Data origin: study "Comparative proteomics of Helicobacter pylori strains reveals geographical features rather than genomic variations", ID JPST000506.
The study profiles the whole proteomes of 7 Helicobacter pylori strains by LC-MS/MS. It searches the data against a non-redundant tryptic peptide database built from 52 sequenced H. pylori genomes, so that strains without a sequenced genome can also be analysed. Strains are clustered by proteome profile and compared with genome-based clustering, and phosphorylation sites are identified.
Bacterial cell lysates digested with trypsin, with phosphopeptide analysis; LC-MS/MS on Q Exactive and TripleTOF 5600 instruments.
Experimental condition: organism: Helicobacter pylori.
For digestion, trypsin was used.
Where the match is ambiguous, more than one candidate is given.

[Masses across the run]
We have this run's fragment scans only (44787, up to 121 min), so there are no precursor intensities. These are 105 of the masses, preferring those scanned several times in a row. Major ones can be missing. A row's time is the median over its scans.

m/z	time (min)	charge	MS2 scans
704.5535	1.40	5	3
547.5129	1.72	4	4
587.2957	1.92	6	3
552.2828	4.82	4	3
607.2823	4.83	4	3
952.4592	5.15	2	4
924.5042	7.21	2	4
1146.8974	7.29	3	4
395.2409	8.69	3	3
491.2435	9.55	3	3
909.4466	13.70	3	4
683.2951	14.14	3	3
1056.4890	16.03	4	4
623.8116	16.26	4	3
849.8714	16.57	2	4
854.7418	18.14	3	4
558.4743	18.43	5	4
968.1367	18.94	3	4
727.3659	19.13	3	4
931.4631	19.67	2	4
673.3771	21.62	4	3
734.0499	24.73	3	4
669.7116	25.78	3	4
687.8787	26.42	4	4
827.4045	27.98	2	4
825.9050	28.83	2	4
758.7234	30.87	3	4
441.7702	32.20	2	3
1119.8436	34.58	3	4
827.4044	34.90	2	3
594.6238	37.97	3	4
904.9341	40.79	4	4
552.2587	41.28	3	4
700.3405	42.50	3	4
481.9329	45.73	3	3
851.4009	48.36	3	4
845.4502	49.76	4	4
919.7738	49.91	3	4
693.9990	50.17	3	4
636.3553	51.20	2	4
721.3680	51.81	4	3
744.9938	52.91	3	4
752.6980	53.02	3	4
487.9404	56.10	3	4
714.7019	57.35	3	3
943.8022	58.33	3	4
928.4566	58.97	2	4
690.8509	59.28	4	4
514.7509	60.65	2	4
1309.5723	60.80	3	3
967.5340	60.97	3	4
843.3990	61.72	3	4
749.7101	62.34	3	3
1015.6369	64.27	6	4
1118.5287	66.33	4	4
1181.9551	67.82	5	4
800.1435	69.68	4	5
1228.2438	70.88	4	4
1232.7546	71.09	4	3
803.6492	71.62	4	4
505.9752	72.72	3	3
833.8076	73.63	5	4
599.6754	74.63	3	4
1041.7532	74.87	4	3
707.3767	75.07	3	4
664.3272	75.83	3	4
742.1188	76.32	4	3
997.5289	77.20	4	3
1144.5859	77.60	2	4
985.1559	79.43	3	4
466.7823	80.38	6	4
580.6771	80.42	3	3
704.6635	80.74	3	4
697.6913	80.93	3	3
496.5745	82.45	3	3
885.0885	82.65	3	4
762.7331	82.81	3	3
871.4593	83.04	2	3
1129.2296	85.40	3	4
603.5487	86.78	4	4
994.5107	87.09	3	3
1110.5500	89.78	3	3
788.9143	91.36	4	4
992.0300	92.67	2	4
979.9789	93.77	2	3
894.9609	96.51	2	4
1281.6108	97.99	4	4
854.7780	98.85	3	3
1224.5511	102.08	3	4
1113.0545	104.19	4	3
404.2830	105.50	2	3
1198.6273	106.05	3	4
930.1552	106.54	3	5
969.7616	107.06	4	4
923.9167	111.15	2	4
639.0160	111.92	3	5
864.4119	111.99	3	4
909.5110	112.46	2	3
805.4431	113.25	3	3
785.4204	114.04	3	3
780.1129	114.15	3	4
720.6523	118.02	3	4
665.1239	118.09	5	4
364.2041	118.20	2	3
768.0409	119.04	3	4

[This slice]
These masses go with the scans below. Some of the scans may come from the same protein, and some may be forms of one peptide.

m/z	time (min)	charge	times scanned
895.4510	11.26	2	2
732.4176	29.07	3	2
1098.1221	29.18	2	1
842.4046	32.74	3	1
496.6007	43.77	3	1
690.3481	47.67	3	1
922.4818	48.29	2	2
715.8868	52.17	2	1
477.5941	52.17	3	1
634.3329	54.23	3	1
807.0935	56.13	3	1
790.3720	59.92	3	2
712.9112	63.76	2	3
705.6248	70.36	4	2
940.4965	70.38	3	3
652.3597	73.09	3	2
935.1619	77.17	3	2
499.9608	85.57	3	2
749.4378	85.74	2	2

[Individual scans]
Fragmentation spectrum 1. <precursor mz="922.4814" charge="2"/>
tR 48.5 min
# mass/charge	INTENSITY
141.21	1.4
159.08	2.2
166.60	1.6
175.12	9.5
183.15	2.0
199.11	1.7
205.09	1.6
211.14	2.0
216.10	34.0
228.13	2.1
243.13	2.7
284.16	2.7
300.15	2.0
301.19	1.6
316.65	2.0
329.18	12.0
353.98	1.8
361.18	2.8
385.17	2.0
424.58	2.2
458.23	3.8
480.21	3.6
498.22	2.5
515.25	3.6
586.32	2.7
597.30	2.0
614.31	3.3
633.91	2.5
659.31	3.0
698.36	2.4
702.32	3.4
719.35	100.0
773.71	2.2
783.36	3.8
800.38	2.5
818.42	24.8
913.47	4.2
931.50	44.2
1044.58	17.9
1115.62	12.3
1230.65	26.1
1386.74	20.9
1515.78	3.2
Assigned peaks: 175.12: y1, 361.18: y3, 719.35: y7, 818.42: y8, 931.50: y9, 1044.58: y10, 1115.62: y11, 1230.65: y12, 1386.74: y14, 1515.78: y15, 216.10: b2, 329.18: b3, 458.23: b4, 515.25: b5, 614.31: b6, 800.38: b8, 913.47: b9, 702.32: y7-17, 498.22: b5-17, 783.36: b8-17, 301.19: a3, 586.32: a6, 228.13: internal NL, 243.13: internal LE, 300.15: internal LEG
Suggested sequence: TNLEGVDAILVPGGFGER
Confidence in the match: 99%

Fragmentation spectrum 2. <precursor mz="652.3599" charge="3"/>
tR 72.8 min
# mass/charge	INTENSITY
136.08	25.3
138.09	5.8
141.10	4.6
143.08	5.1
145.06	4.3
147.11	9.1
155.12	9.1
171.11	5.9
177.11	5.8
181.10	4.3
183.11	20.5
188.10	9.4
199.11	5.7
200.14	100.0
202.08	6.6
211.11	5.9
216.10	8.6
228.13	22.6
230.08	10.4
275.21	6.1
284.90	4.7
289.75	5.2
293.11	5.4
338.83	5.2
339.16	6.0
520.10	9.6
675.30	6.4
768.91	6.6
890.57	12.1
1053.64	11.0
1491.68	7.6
Assigned peaks: 147.11: y1, 275.21: y2, 890.57: y7, 1053.64: y8, 228.13: b2, 211.11: b2-17, 200.14: a2, 171.11: internal TP-28, 181.10: internal TP-18, 188.10: internal NT-28, 199.11: internal TP, 216.10: internal NT, 293.11: internal YE, 136.08: immonium Y
Suggested sequence: NLNTPTNFYELILFKK
Confidence in the match: 90%

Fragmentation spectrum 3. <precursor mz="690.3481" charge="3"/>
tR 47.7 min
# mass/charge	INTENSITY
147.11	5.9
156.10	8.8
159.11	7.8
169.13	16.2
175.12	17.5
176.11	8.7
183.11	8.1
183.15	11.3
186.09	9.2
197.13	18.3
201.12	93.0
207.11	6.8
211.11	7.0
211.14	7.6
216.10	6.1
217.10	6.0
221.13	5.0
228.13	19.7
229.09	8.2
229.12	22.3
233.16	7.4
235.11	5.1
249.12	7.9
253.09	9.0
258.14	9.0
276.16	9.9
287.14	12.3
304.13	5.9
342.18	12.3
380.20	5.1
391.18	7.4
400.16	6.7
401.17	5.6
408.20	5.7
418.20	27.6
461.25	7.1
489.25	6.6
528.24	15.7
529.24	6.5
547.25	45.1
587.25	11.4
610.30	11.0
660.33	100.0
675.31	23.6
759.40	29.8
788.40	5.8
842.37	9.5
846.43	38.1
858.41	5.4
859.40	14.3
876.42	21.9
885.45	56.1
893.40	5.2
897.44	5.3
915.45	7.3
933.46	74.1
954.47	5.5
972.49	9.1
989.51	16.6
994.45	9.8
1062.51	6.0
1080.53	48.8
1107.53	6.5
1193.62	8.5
Assigned peaks: 175.12: y1, 418.20: y3, 547.25: y4, 660.33: y5, 759.40: y6, 380.20: y6(2+), 846.43: y7, 933.46: y8, 1080.53: y9, 1193.62: y10, 228.13: b2, 342.18: b3, 489.25: b4, 876.42: b8, 989.51: b9, 287.14: y2-17, 401.17: y3-17, 529.24: y4-18, 915.45: y8-18, 1062.51: y9-18, 211.11: b2-17, 858.41: b8-18, 859.40: b8-17, 461.25: a4, 186.09: internal GQ, 207.11: internal FS-28, 217.10: internal FS-18, 221.13: internal FT-28, 229.09: internal NN, 235.11: internal FS, 249.12: internal FT
Suggested sequence: LNNFTTGQIFSSVIENER
Confidence in the match: 99%

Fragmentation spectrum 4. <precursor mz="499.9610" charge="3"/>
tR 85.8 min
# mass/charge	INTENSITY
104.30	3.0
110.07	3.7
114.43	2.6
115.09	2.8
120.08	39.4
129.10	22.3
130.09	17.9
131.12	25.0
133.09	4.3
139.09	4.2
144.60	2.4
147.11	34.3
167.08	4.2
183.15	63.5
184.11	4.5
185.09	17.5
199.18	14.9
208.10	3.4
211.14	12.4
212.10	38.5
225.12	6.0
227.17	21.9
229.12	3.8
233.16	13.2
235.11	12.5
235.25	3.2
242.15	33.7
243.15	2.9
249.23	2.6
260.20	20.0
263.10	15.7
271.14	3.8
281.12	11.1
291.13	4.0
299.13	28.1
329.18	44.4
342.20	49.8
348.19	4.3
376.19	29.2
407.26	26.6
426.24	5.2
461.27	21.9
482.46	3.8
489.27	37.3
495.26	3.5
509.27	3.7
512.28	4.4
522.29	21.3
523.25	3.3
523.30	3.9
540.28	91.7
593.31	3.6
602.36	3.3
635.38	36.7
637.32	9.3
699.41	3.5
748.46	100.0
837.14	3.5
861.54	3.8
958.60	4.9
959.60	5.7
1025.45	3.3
Assigned peaks: 147.11: y1, 260.20: y2, 407.26: y3, 522.29: y4, 635.38: y5, 748.46: y6, 861.54: y7, 958.60: y8, 242.15: b2, 329.18: b3, 426.24: b4, 540.28: b5, 129.10: y1-18, 130.09: y1-17, 225.12: b2-17, 523.25: b5-17, 512.28: a5, 167.08: internal SP-18, 183.15: internal PI-28, 184.11: internal PN-28, 185.09: internal SP, 199.18: internal II-28, 211.14: internal PI, 212.10: internal PN, 227.17: internal II, 229.12: internal LD, 235.11: internal DF-28, 263.10: internal DF, 281.12: internal SPN-18, 299.13: internal SPN, 342.20: internal ILD, 376.19: internal LDF, 489.27: internal ILDF, 699.41: internal PIILDF, 120.08: immonium F, 959.60: y8 13C
Suggested sequence: LQSPNPIILDFIK
Confidence in the match: 99%

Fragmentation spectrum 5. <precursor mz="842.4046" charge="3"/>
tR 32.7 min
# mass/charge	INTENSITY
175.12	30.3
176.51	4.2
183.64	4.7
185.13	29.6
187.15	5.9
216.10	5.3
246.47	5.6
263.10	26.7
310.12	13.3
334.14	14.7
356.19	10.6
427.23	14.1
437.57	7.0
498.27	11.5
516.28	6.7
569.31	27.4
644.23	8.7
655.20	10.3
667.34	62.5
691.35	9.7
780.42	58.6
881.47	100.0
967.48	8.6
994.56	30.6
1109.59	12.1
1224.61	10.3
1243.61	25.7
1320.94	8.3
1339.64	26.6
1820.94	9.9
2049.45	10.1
Assigned peaks: 175.12: y1, 691.35: y5, 967.48: y7, 1243.61: y9, 185.13: b2
Suggested sequence: ALFDALPC(+57.02)EHQYLFEDC(+57.02)LKR
Confidence in the match: 90%

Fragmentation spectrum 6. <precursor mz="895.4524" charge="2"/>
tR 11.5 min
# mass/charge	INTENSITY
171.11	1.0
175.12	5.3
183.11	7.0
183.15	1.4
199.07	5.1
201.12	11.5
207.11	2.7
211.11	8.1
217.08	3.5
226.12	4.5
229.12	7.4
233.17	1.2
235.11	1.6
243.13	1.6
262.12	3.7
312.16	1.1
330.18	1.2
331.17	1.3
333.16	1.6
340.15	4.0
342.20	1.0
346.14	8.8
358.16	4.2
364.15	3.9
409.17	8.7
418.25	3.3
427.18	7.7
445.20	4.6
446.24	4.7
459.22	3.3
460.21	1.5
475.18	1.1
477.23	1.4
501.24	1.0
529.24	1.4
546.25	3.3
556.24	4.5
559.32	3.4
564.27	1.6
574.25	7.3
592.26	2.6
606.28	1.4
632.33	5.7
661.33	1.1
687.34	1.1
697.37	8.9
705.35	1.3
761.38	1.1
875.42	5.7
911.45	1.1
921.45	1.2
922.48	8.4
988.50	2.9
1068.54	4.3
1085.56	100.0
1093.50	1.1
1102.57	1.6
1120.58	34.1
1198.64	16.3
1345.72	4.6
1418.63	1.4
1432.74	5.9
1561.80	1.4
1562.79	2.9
Assigned peaks: 175.12: y1, 632.33: y5, 761.38: y6, 875.42: y7, 988.50: y8, 1085.56: y9, 1198.64: y10, 1345.72: y11, 1432.74: y12, 229.12: b2, 358.16: b3, 592.26: b5, 705.35: b6, 1068.54: y9-17, 211.11: b2-18, 340.15: b3-18, 427.18: b4-18, 574.25: b5-18, 687.34: b6-18, 201.12: a2, 564.27: a5, 199.07: internal ES-18, 207.11: internal SF-28, 217.08: internal ES, 235.11: internal SF, 243.13: internal LE, 346.14: internal ESF-18, 364.15: internal ESF, 477.23: internal ESFL
Suggested sequence: EVESFLPLNETNLER
Confidence in the match: 99%

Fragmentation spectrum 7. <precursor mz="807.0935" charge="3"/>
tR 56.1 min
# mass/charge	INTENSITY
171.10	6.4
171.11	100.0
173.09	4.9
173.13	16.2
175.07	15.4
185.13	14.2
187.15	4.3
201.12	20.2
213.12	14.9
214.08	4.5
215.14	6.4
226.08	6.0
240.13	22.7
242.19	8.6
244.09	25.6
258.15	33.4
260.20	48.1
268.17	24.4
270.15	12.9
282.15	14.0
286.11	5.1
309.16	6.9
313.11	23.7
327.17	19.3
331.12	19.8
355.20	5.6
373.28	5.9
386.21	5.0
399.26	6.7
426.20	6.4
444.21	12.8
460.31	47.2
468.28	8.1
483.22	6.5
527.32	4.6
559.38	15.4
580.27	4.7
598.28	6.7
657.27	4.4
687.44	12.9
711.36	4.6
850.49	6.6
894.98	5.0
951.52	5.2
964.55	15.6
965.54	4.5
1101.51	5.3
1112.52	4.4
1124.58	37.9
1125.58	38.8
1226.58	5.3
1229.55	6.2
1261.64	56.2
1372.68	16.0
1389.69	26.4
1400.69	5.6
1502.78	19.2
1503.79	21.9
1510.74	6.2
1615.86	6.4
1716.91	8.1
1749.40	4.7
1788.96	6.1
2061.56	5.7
Assigned peaks: 260.20: y2, 373.28: y3, 187.15: y3(2+), 460.31: y4, 559.38: y5, 687.44: y6, 850.49: y7, 964.55: y8, 1124.58: y9, 1261.64: y10, 1389.69: y11, 1502.78: y12, 1615.86: y13, 1716.91: y14, 171.11: b2, 258.15: b3, 242.19: y2-18, 1372.68: y11-17, 240.13: b3-18, 327.17: b4-18, 173.09: internal AT, 173.13: internal IS-28, 175.07: internal SS, 185.13: internal IA, 201.12: internal IS, 215.14: internal TL, 399.26: internal IATL, 1125.58: y9 13C, 1503.79: y12 13C
Suggested sequence: GISSSSIATLLQHC(+57.02)NYQVSILK
Confidence in the match: 99%

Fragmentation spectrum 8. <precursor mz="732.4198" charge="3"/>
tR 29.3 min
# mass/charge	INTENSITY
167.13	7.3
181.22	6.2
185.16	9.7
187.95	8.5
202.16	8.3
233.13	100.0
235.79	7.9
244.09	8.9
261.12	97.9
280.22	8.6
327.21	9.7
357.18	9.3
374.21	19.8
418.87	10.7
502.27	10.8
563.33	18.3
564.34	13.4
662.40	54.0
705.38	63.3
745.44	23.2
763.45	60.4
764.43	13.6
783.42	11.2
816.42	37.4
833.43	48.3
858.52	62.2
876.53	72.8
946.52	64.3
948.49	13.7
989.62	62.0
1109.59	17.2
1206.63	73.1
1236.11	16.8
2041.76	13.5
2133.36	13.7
Assigned peaks: 705.38: y6, 833.43: y7, 946.52: y8, 1109.59: y9, 1206.63: y10, 327.21: b3, 563.33: b5, 662.40: b6, 763.45: b7, 876.53: b8, 989.62: b9, 816.42: y7-17, 745.44: b7-18, 858.52: b8-18, 185.16: a2, 233.13: internal PY-28, 244.09: internal NE, 261.12: internal PY, 374.21: internal IPY
Suggested sequence: VINVHVTLIPYIQTTNELK
Confidence in the match: 99%

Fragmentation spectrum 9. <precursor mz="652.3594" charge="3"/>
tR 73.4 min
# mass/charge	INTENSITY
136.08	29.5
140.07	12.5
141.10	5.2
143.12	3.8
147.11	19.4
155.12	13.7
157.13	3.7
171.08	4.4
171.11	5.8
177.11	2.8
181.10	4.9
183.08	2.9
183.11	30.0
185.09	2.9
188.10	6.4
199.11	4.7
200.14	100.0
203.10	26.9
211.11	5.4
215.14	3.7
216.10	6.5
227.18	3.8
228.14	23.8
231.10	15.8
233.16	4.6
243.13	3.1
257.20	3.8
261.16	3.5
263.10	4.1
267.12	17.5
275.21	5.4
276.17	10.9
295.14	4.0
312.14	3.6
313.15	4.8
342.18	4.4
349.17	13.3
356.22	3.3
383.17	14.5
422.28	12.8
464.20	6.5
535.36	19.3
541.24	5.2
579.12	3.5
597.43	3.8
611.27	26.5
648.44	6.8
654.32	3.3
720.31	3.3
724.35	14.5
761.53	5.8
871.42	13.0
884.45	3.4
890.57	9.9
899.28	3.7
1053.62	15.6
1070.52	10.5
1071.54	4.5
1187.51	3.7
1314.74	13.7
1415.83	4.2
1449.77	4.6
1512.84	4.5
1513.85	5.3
The same precursor as scan 2. Recurring here: scan 2's b2, y1, y2, y7 and y8.
Assigned peaks: 147.11: y1, 275.21: y2, 422.28: y3, 535.36: y4, 648.44: y5, 761.53: y6, 890.57: y7, 1053.62: y8, 1314.74: y10, 1512.84: y12, 228.14: b2, 342.18: b3, 257.20: y2-18, 211.11: b2-17, 200.14: a2, 171.11: internal TP-28, 181.10: internal TP-18, 188.10: internal NT-28, 199.11: internal TP, 215.14: internal EL-28, 216.10: internal NT, 227.18: internal LI, 233.16: internal LF-28, 243.13: internal EL, 261.16: internal LF, 276.17: internal FK, 295.14: internal NTP-18, 313.15: internal NTP, 136.08: immonium Y, 1513.85: y12 13C
Suggested sequence: NLNTPTNFYELILFKK
Confidence in the match: 99%

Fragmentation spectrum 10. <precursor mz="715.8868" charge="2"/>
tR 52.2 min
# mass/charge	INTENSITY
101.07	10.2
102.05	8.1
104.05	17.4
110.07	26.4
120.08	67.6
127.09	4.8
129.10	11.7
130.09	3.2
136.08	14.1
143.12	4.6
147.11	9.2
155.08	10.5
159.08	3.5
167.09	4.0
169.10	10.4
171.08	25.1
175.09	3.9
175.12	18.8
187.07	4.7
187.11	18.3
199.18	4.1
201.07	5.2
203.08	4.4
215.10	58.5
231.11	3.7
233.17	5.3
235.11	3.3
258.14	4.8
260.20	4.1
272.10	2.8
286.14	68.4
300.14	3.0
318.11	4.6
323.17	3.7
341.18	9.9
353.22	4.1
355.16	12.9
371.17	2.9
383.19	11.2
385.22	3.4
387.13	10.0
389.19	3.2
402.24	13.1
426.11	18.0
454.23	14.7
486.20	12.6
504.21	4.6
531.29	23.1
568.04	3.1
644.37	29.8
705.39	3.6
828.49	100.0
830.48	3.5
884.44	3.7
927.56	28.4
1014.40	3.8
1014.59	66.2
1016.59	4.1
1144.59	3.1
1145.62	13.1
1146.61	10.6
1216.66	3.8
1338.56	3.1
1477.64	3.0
Assigned peaks: 175.12: y1, 402.24: y3, 531.29: y4, 644.37: y5, 828.49: y7, 927.56: y8, 1014.59: y9, 1216.66: y11, 215.10: b2, 286.14: b3, 504.21: b5, 385.22: y3-17, 486.20: b5-18, 187.11: a2, 258.14: a3, 159.08: internal DA-28, 175.09: internal AM-28, 187.07: internal DA, 203.08: internal AM, 318.11: internal DAM, 389.19: internal AMSV, 102.05: immonium E, 104.05: immonium M
Suggested sequence: VDAMSVLALENLR
Confidence in the match: 99%

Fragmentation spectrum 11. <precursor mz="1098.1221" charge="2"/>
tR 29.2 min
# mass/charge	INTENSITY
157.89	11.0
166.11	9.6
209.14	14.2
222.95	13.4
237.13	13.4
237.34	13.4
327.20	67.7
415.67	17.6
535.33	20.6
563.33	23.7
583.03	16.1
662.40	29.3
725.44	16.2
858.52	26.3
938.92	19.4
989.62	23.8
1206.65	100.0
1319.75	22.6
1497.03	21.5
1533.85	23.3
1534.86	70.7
Same neutral mass as scan 8, in a different charge state and at about the same time. The peaks in common include scan 8's b3, b5, b6 and b9.
Assigned peaks: 1533.85: y13, 327.20: b3, 563.33: b5, 662.40: b6, 989.62: b9, 858.52: b8-18, 535.33: a5, 209.14: internal VH-28, 237.13: internal VH
Suggested sequence: VINVHVTLIPYIQTTNELK
Confidence in the match: 60%

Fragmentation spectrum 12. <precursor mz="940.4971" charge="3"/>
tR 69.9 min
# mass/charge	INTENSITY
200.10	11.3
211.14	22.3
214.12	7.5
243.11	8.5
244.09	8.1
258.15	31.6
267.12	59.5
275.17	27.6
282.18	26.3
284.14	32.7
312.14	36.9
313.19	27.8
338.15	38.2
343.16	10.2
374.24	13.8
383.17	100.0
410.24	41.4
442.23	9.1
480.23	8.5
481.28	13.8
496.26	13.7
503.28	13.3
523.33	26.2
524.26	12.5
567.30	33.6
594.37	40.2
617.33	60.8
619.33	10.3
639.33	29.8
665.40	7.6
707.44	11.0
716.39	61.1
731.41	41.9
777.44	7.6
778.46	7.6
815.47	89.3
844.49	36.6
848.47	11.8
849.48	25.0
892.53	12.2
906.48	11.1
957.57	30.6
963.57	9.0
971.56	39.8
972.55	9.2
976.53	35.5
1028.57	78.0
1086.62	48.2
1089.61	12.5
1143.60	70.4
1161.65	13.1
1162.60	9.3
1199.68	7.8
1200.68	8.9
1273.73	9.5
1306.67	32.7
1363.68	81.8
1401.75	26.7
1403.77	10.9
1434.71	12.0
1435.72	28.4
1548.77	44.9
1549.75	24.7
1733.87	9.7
Assigned peaks: 731.41: y6, 844.49: y7, 957.57: y8, 1086.62: y9, 1199.68: y10, 1401.75: y12, 639.33: b5, 906.48: b8, 1162.60: b11, 1733.87: b17, 1200.68: y10 13C
Suggested sequence: IM(+15.99)IHQPLGGAQGQASDIEIISNEILR
Confidence in the match: 90%

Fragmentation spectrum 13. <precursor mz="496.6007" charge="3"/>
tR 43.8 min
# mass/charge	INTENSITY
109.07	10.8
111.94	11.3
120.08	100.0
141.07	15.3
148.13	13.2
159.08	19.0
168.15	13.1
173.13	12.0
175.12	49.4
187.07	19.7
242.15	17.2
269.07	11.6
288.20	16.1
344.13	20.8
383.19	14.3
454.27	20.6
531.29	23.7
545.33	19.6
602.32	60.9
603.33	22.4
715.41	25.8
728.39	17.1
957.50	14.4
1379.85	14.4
Assigned peaks: 175.12: y1, 288.20: y2, 531.29: y4, 715.41: y6, 957.50: b9
Suggested sequence: VNEMSVLALENLR
Confidence in the match: 85%

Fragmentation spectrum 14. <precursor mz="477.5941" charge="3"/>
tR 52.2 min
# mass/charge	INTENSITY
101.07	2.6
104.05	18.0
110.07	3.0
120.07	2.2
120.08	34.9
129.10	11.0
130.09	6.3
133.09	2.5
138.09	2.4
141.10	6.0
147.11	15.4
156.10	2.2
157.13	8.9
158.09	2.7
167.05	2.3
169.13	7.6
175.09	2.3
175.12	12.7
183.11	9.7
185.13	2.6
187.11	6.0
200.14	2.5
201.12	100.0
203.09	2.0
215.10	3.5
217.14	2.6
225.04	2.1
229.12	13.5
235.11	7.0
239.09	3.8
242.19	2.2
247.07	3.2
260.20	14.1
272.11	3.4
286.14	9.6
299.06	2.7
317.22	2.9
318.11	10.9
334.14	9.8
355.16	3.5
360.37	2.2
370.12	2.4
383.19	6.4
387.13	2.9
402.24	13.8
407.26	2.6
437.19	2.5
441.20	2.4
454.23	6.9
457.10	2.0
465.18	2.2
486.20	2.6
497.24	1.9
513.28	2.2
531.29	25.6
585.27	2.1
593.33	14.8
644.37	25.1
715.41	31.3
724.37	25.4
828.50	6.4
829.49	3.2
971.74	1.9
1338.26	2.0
Same neutral mass as scan 10, in a different charge state and at about the same time. Shared peaks include scan 10's b2, b3, y1, y3, y4, y5 and y7.
Assigned peaks: 175.12: y1, 402.24: y3, 531.29: y4, 644.37: y5, 715.41: y6, 828.50: y7, 215.10: b2, 286.14: b3, 158.09: y1-17, 513.28: y4-18, 486.20: b5-18, 585.27: b6-18, 187.11: a2, 318.11: internal DAM, 104.05: immonium M
Suggested sequence: VDAMSVLALENLR
Confidence in the match: 99%

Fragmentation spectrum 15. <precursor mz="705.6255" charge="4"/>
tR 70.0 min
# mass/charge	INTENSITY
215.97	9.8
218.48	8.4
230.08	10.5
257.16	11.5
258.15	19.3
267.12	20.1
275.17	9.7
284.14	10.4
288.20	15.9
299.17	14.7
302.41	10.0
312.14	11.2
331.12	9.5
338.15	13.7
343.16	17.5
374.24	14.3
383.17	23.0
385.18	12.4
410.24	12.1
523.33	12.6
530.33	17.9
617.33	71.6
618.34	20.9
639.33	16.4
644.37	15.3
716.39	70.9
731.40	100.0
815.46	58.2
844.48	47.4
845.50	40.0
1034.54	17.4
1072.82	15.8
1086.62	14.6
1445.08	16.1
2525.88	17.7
Same neutral mass as scan 12, in a different charge state and at about the same time. The peaks in common include scan 12's b5, y6, y7 and y9.
Assigned peaks: 288.20: y2, 530.33: y4, 644.37: y5, 731.40: y6, 844.48: y7, 1086.62: y9, 639.33: b5, 1034.54: b10, 257.16: y4-17(2+), 299.17: internal LGGA, 331.12: internal SNE, 385.18: internal AQGQ
Suggested sequence: IM(+15.99)IHQPLGGAQGQASDIEIISNEILR
Confidence in the match: 90%

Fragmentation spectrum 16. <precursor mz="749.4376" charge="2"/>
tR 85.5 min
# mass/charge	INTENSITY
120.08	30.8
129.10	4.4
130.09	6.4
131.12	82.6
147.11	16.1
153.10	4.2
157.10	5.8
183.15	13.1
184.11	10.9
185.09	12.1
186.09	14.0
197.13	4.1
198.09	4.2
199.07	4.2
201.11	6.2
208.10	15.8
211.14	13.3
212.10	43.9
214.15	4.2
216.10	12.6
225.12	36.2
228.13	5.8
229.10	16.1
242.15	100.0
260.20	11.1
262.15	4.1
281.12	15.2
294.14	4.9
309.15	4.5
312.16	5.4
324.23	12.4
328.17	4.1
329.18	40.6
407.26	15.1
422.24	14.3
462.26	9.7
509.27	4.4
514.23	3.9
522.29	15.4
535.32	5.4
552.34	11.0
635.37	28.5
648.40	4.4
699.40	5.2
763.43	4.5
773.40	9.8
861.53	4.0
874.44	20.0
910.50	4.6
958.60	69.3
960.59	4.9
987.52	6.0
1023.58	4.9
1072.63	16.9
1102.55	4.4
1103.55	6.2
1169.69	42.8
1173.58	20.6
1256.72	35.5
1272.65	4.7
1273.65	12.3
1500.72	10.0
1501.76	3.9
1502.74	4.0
The same neutral mass as scan 4, in a different charge state and at about the same time. The peaks in common include scan 4's b2, b3, y1, y2, y3, y4, y5 and y8.
Assigned peaks: 147.11: y1, 260.20: y2, 407.26: y3, 522.29: y4, 635.37: y5, 958.60: y8, 1072.63: y9, 1169.69: y10, 1256.72: y11, 242.15: b2, 329.18: b3, 129.10: y1-18, 130.09: y1-17, 225.12: b2-17, 312.16: b3-17, 214.15: a2, 157.10: internal SP-28, 183.15: internal PI-28, 184.11: internal PN-28, 185.09: internal SP, 198.09: internal QS-18, 211.14: internal PI, 212.10: internal PN, 216.10: internal QS, 309.15: internal PNP, 324.23: internal PII, 422.24: internal PNPI, 535.32: internal PNPII, 552.34: internal PIILD, 648.40: internal PNPIIL, 699.40: internal PIILDF, 120.08: immonium F
Suggested sequence: LQSPNPIILDFIK
Confidence in the match: 99%

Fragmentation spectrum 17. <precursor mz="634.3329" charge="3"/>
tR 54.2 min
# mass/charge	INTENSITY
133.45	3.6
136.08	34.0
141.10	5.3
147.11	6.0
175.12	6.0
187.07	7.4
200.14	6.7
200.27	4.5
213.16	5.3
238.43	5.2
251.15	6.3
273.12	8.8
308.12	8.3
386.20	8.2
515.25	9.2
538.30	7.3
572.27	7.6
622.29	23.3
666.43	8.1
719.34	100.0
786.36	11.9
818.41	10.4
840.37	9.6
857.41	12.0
Against scan 1, this peptide measures about 57.03 Da heavier. The peaks in common include scan 1's y1, y7 and y8. Moved by the same mass: scan 1's b3 to 386.20, b4 to 515.25, b5 to 572.27, b8 to 857.41.
Assigned peaks: 175.12: y1, 622.29: y6, 719.34: y7, 818.41: y8, 273.12: b2, 386.20: b3, 515.25: b4, 572.27: b5, 786.36: b7, 857.41: b8, 840.37: b8-17, 187.07: internal EG, 213.16: internal LV
Suggested sequence: (+57.02)-TNLEGVDAILVPGGFGER
Confidence in the match: 70%

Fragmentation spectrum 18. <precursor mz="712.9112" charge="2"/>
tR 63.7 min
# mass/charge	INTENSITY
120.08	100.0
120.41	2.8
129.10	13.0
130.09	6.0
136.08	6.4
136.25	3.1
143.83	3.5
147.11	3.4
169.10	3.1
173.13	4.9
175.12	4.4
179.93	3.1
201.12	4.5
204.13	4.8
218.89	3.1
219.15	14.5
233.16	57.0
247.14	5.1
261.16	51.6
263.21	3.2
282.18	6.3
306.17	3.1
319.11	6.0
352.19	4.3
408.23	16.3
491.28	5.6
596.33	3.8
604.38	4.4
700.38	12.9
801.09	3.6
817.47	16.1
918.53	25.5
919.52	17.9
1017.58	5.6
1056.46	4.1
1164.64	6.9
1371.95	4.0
Assigned peaks: 147.11: y1, 204.13: y2, 491.28: y5, 604.38: y6, 817.47: y9, 918.53: y10, 1017.58: y11, 1164.64: y12, 261.16: b2, 408.23: b3, 129.10: y1-18, 130.09: y1-17, 233.16: a2, 173.13: internal VT-28, 201.12: internal VT, 219.15: internal FV-28, 247.14: internal FV, 120.08: immonium F
Suggested sequence: FIFVTGGVLSSLGK
Confidence in the match: 99%

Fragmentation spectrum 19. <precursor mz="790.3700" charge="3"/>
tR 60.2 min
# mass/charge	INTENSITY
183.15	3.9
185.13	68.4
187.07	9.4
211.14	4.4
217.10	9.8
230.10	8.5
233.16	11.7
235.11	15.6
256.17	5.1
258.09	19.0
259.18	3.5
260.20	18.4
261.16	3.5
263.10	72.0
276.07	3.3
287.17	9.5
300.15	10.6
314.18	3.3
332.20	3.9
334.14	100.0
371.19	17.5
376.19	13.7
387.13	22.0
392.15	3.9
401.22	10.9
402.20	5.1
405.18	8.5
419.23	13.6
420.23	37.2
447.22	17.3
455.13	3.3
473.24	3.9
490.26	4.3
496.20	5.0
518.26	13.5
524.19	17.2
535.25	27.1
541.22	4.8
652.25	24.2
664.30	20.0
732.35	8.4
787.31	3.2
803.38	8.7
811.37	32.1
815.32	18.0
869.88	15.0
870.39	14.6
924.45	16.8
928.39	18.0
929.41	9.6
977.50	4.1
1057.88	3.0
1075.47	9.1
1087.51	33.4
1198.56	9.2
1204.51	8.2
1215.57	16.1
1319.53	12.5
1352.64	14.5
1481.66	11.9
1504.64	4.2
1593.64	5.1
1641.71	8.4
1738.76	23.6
Against scan 5, this peptide measures about 156.10 Da lighter. The peaks in common include scan 5's b2. Shifted by that mass: scan 5's y5 to 535.25 (y4 here), y7 to 811.37 (y6 here), y9 to 1087.51 (y8 here).
Assigned peaks: 260.20: y2, 420.23: y3, 535.25: y4, 664.30: y5, 811.37: y6, 924.45: y7, 1087.51: y8, 1215.57: y9, 1352.64: y10, 1641.71: y12, 1738.76: y13, 869.88: y13(2+), 185.13: b2, 332.20: b3, 447.22: b4, 518.26: b5, 314.18: b3-18, 419.23: a4, 183.15: internal LP-28, 187.07: internal DA, 211.14: internal LP, 233.16: internal LF-28, 235.11: internal FD-28, 261.16: internal LF, 263.10: internal FD, 276.07: internal DC(+57.02), 300.15: internal DAL, 334.14: internal FDA, 376.19: internal LFD, 387.13: internal PC(+57.02)E, 392.15: internal FED, 524.19: internal PC(+57.02)EH, 652.25: internal PC(+57.02)EHQ, 815.32: internal PC(+57.02)EHQY
Suggested sequence: ALFDALPC(+57.02)EHQYLFEDC(+57.02)LK
Confidence in the match: 99%

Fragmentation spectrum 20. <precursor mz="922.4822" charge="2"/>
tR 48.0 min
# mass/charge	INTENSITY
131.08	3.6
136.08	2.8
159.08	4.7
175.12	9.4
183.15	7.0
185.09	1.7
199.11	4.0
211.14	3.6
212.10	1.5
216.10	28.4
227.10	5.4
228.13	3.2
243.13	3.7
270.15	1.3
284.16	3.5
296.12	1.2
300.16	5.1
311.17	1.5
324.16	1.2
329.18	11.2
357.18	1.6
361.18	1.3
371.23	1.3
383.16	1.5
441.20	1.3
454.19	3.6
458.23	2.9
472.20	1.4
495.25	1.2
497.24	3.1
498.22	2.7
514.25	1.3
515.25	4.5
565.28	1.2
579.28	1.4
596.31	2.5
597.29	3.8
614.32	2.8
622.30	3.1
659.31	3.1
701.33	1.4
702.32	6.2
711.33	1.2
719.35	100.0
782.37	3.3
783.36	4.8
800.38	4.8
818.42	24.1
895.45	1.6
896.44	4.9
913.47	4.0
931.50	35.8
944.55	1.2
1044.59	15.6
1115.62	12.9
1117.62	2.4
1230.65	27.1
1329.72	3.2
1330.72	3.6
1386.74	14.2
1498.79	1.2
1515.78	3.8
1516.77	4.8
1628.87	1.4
Same precursor as scan 1. The peaks in common include scan 1's y7, y8, y9, y10, y11, y12, y14 and y15.
Assigned peaks: 175.12: y1, 361.18: y3, 565.28: y5, 622.30: y6, 719.35: y7, 818.42: y8, 931.50: y9, 1044.59: y10, 1115.62: y11, 1230.65: y12, 1329.72: y13, 1386.74: y14, 1515.78: y15, 1628.87: y16, 216.10: b2, 329.18: b3, 458.23: b4, 515.25: b5, 614.32: b6, 800.38: b8, 913.47: b9, 701.33: y7-18, 702.32: y7-17, 311.17: b3-18, 441.20: b4-17, 497.24: b5-18, 498.22: b5-17, 597.29: b6-17, 711.33: b7-18, 782.37: b8-18, 783.36: b8-17, 895.45: b9-18, 896.44: b9-17, 212.10: internal PGG, 228.13: internal NL, 243.13: internal LE, 300.16: internal LEG, 357.18: internal NLE, 1330.72: y13 13C, 1516.77: y15 13C
Suggested sequence: TNLEGVDAILVPGGFGER
Confidence in the match: 99%

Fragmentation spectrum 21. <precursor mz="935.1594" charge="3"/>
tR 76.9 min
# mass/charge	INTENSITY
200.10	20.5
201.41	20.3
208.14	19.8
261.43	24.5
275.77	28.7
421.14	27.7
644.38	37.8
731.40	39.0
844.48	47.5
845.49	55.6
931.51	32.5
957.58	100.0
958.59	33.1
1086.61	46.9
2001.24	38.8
Relative to scan 12, this peptide measures about 16.01 Da lighter. The peaks in common include scan 12's y6, y7, y8 and y9.
Assigned peaks: 644.38: y5, 731.40: y6, 844.48: y7, 957.58: y8, 1086.61: y9, 200.10: internal AQ
Suggested sequence: IMIHQPLGGAQGQASDIEIISNEILR
Confidence in the match: 60%

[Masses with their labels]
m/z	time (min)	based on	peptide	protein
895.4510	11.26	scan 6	EVESFLPLNETNLER	thyX
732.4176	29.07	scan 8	VINVHVTLIPYIQTTNELK	pyrG
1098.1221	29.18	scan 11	VINVHVTLIPYIQTTNELK (uncertain)	pyrG, if the peptide is right
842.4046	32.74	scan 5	ALFDALPC(+57.02)EHQYLFEDC(+57.02)LKR	thyX
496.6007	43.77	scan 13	VNEMSVLALENLR	a variant or close relative of thyX
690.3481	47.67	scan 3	LNNFTTGQIFSSVIENER	pyrG
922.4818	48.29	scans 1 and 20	TNLEGVDAILVPGGFGER	a variant or close relative of pyrG
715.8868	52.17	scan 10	VDAMSVLALENLR	thyX
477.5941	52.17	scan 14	VDAMSVLALENLR	thyX
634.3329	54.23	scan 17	(+57.02)-TNLEGVDAILVPGGFGER (uncertain)	a variant or close relative of pyrG, if the peptide is right
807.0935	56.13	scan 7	GISSSSIATLLQHC(+57.02)NYQVSILK	pyrG
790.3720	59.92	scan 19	ALFDALPC(+57.02)EHQYLFEDC(+57.02)LK	thyX
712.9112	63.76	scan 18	FIFVTGGVLSSLGK	pyrG
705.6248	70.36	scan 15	IM(+15.99)IHQPLGGAQGQASDIEIISNEILR	clpP
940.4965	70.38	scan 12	IM(+15.99)IHQPLGGAQGQASDIEIISNEILR	clpP
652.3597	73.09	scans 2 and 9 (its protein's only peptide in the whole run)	NLNTPTNFYELILFKK	MerR family transcriptional regulator (A0A0B2EBM6) (rests on one peptide)
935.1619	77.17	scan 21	IMIHQPLGGAQGQASDIEIISNEILR (uncertain)	clpP, if the peptide is right
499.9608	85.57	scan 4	LQSPNPIILDFIK	pyrG
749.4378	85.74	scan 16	LQSPNPIILDFIK	pyrG

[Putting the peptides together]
- Scans 1, 3, 4, 7, 8, 16, 18 and 20: 6 peptides of CTP synthase (pyrG, Q9ZM99) or of its close relatives. Scans 11 and 17 may belong here too.
- Scans 5, 6, 10, 13, 14 and 19: 5 peptides of Flavin-dependent thymidylate synthase (thyX, A0AAE7P780) or of its close relatives.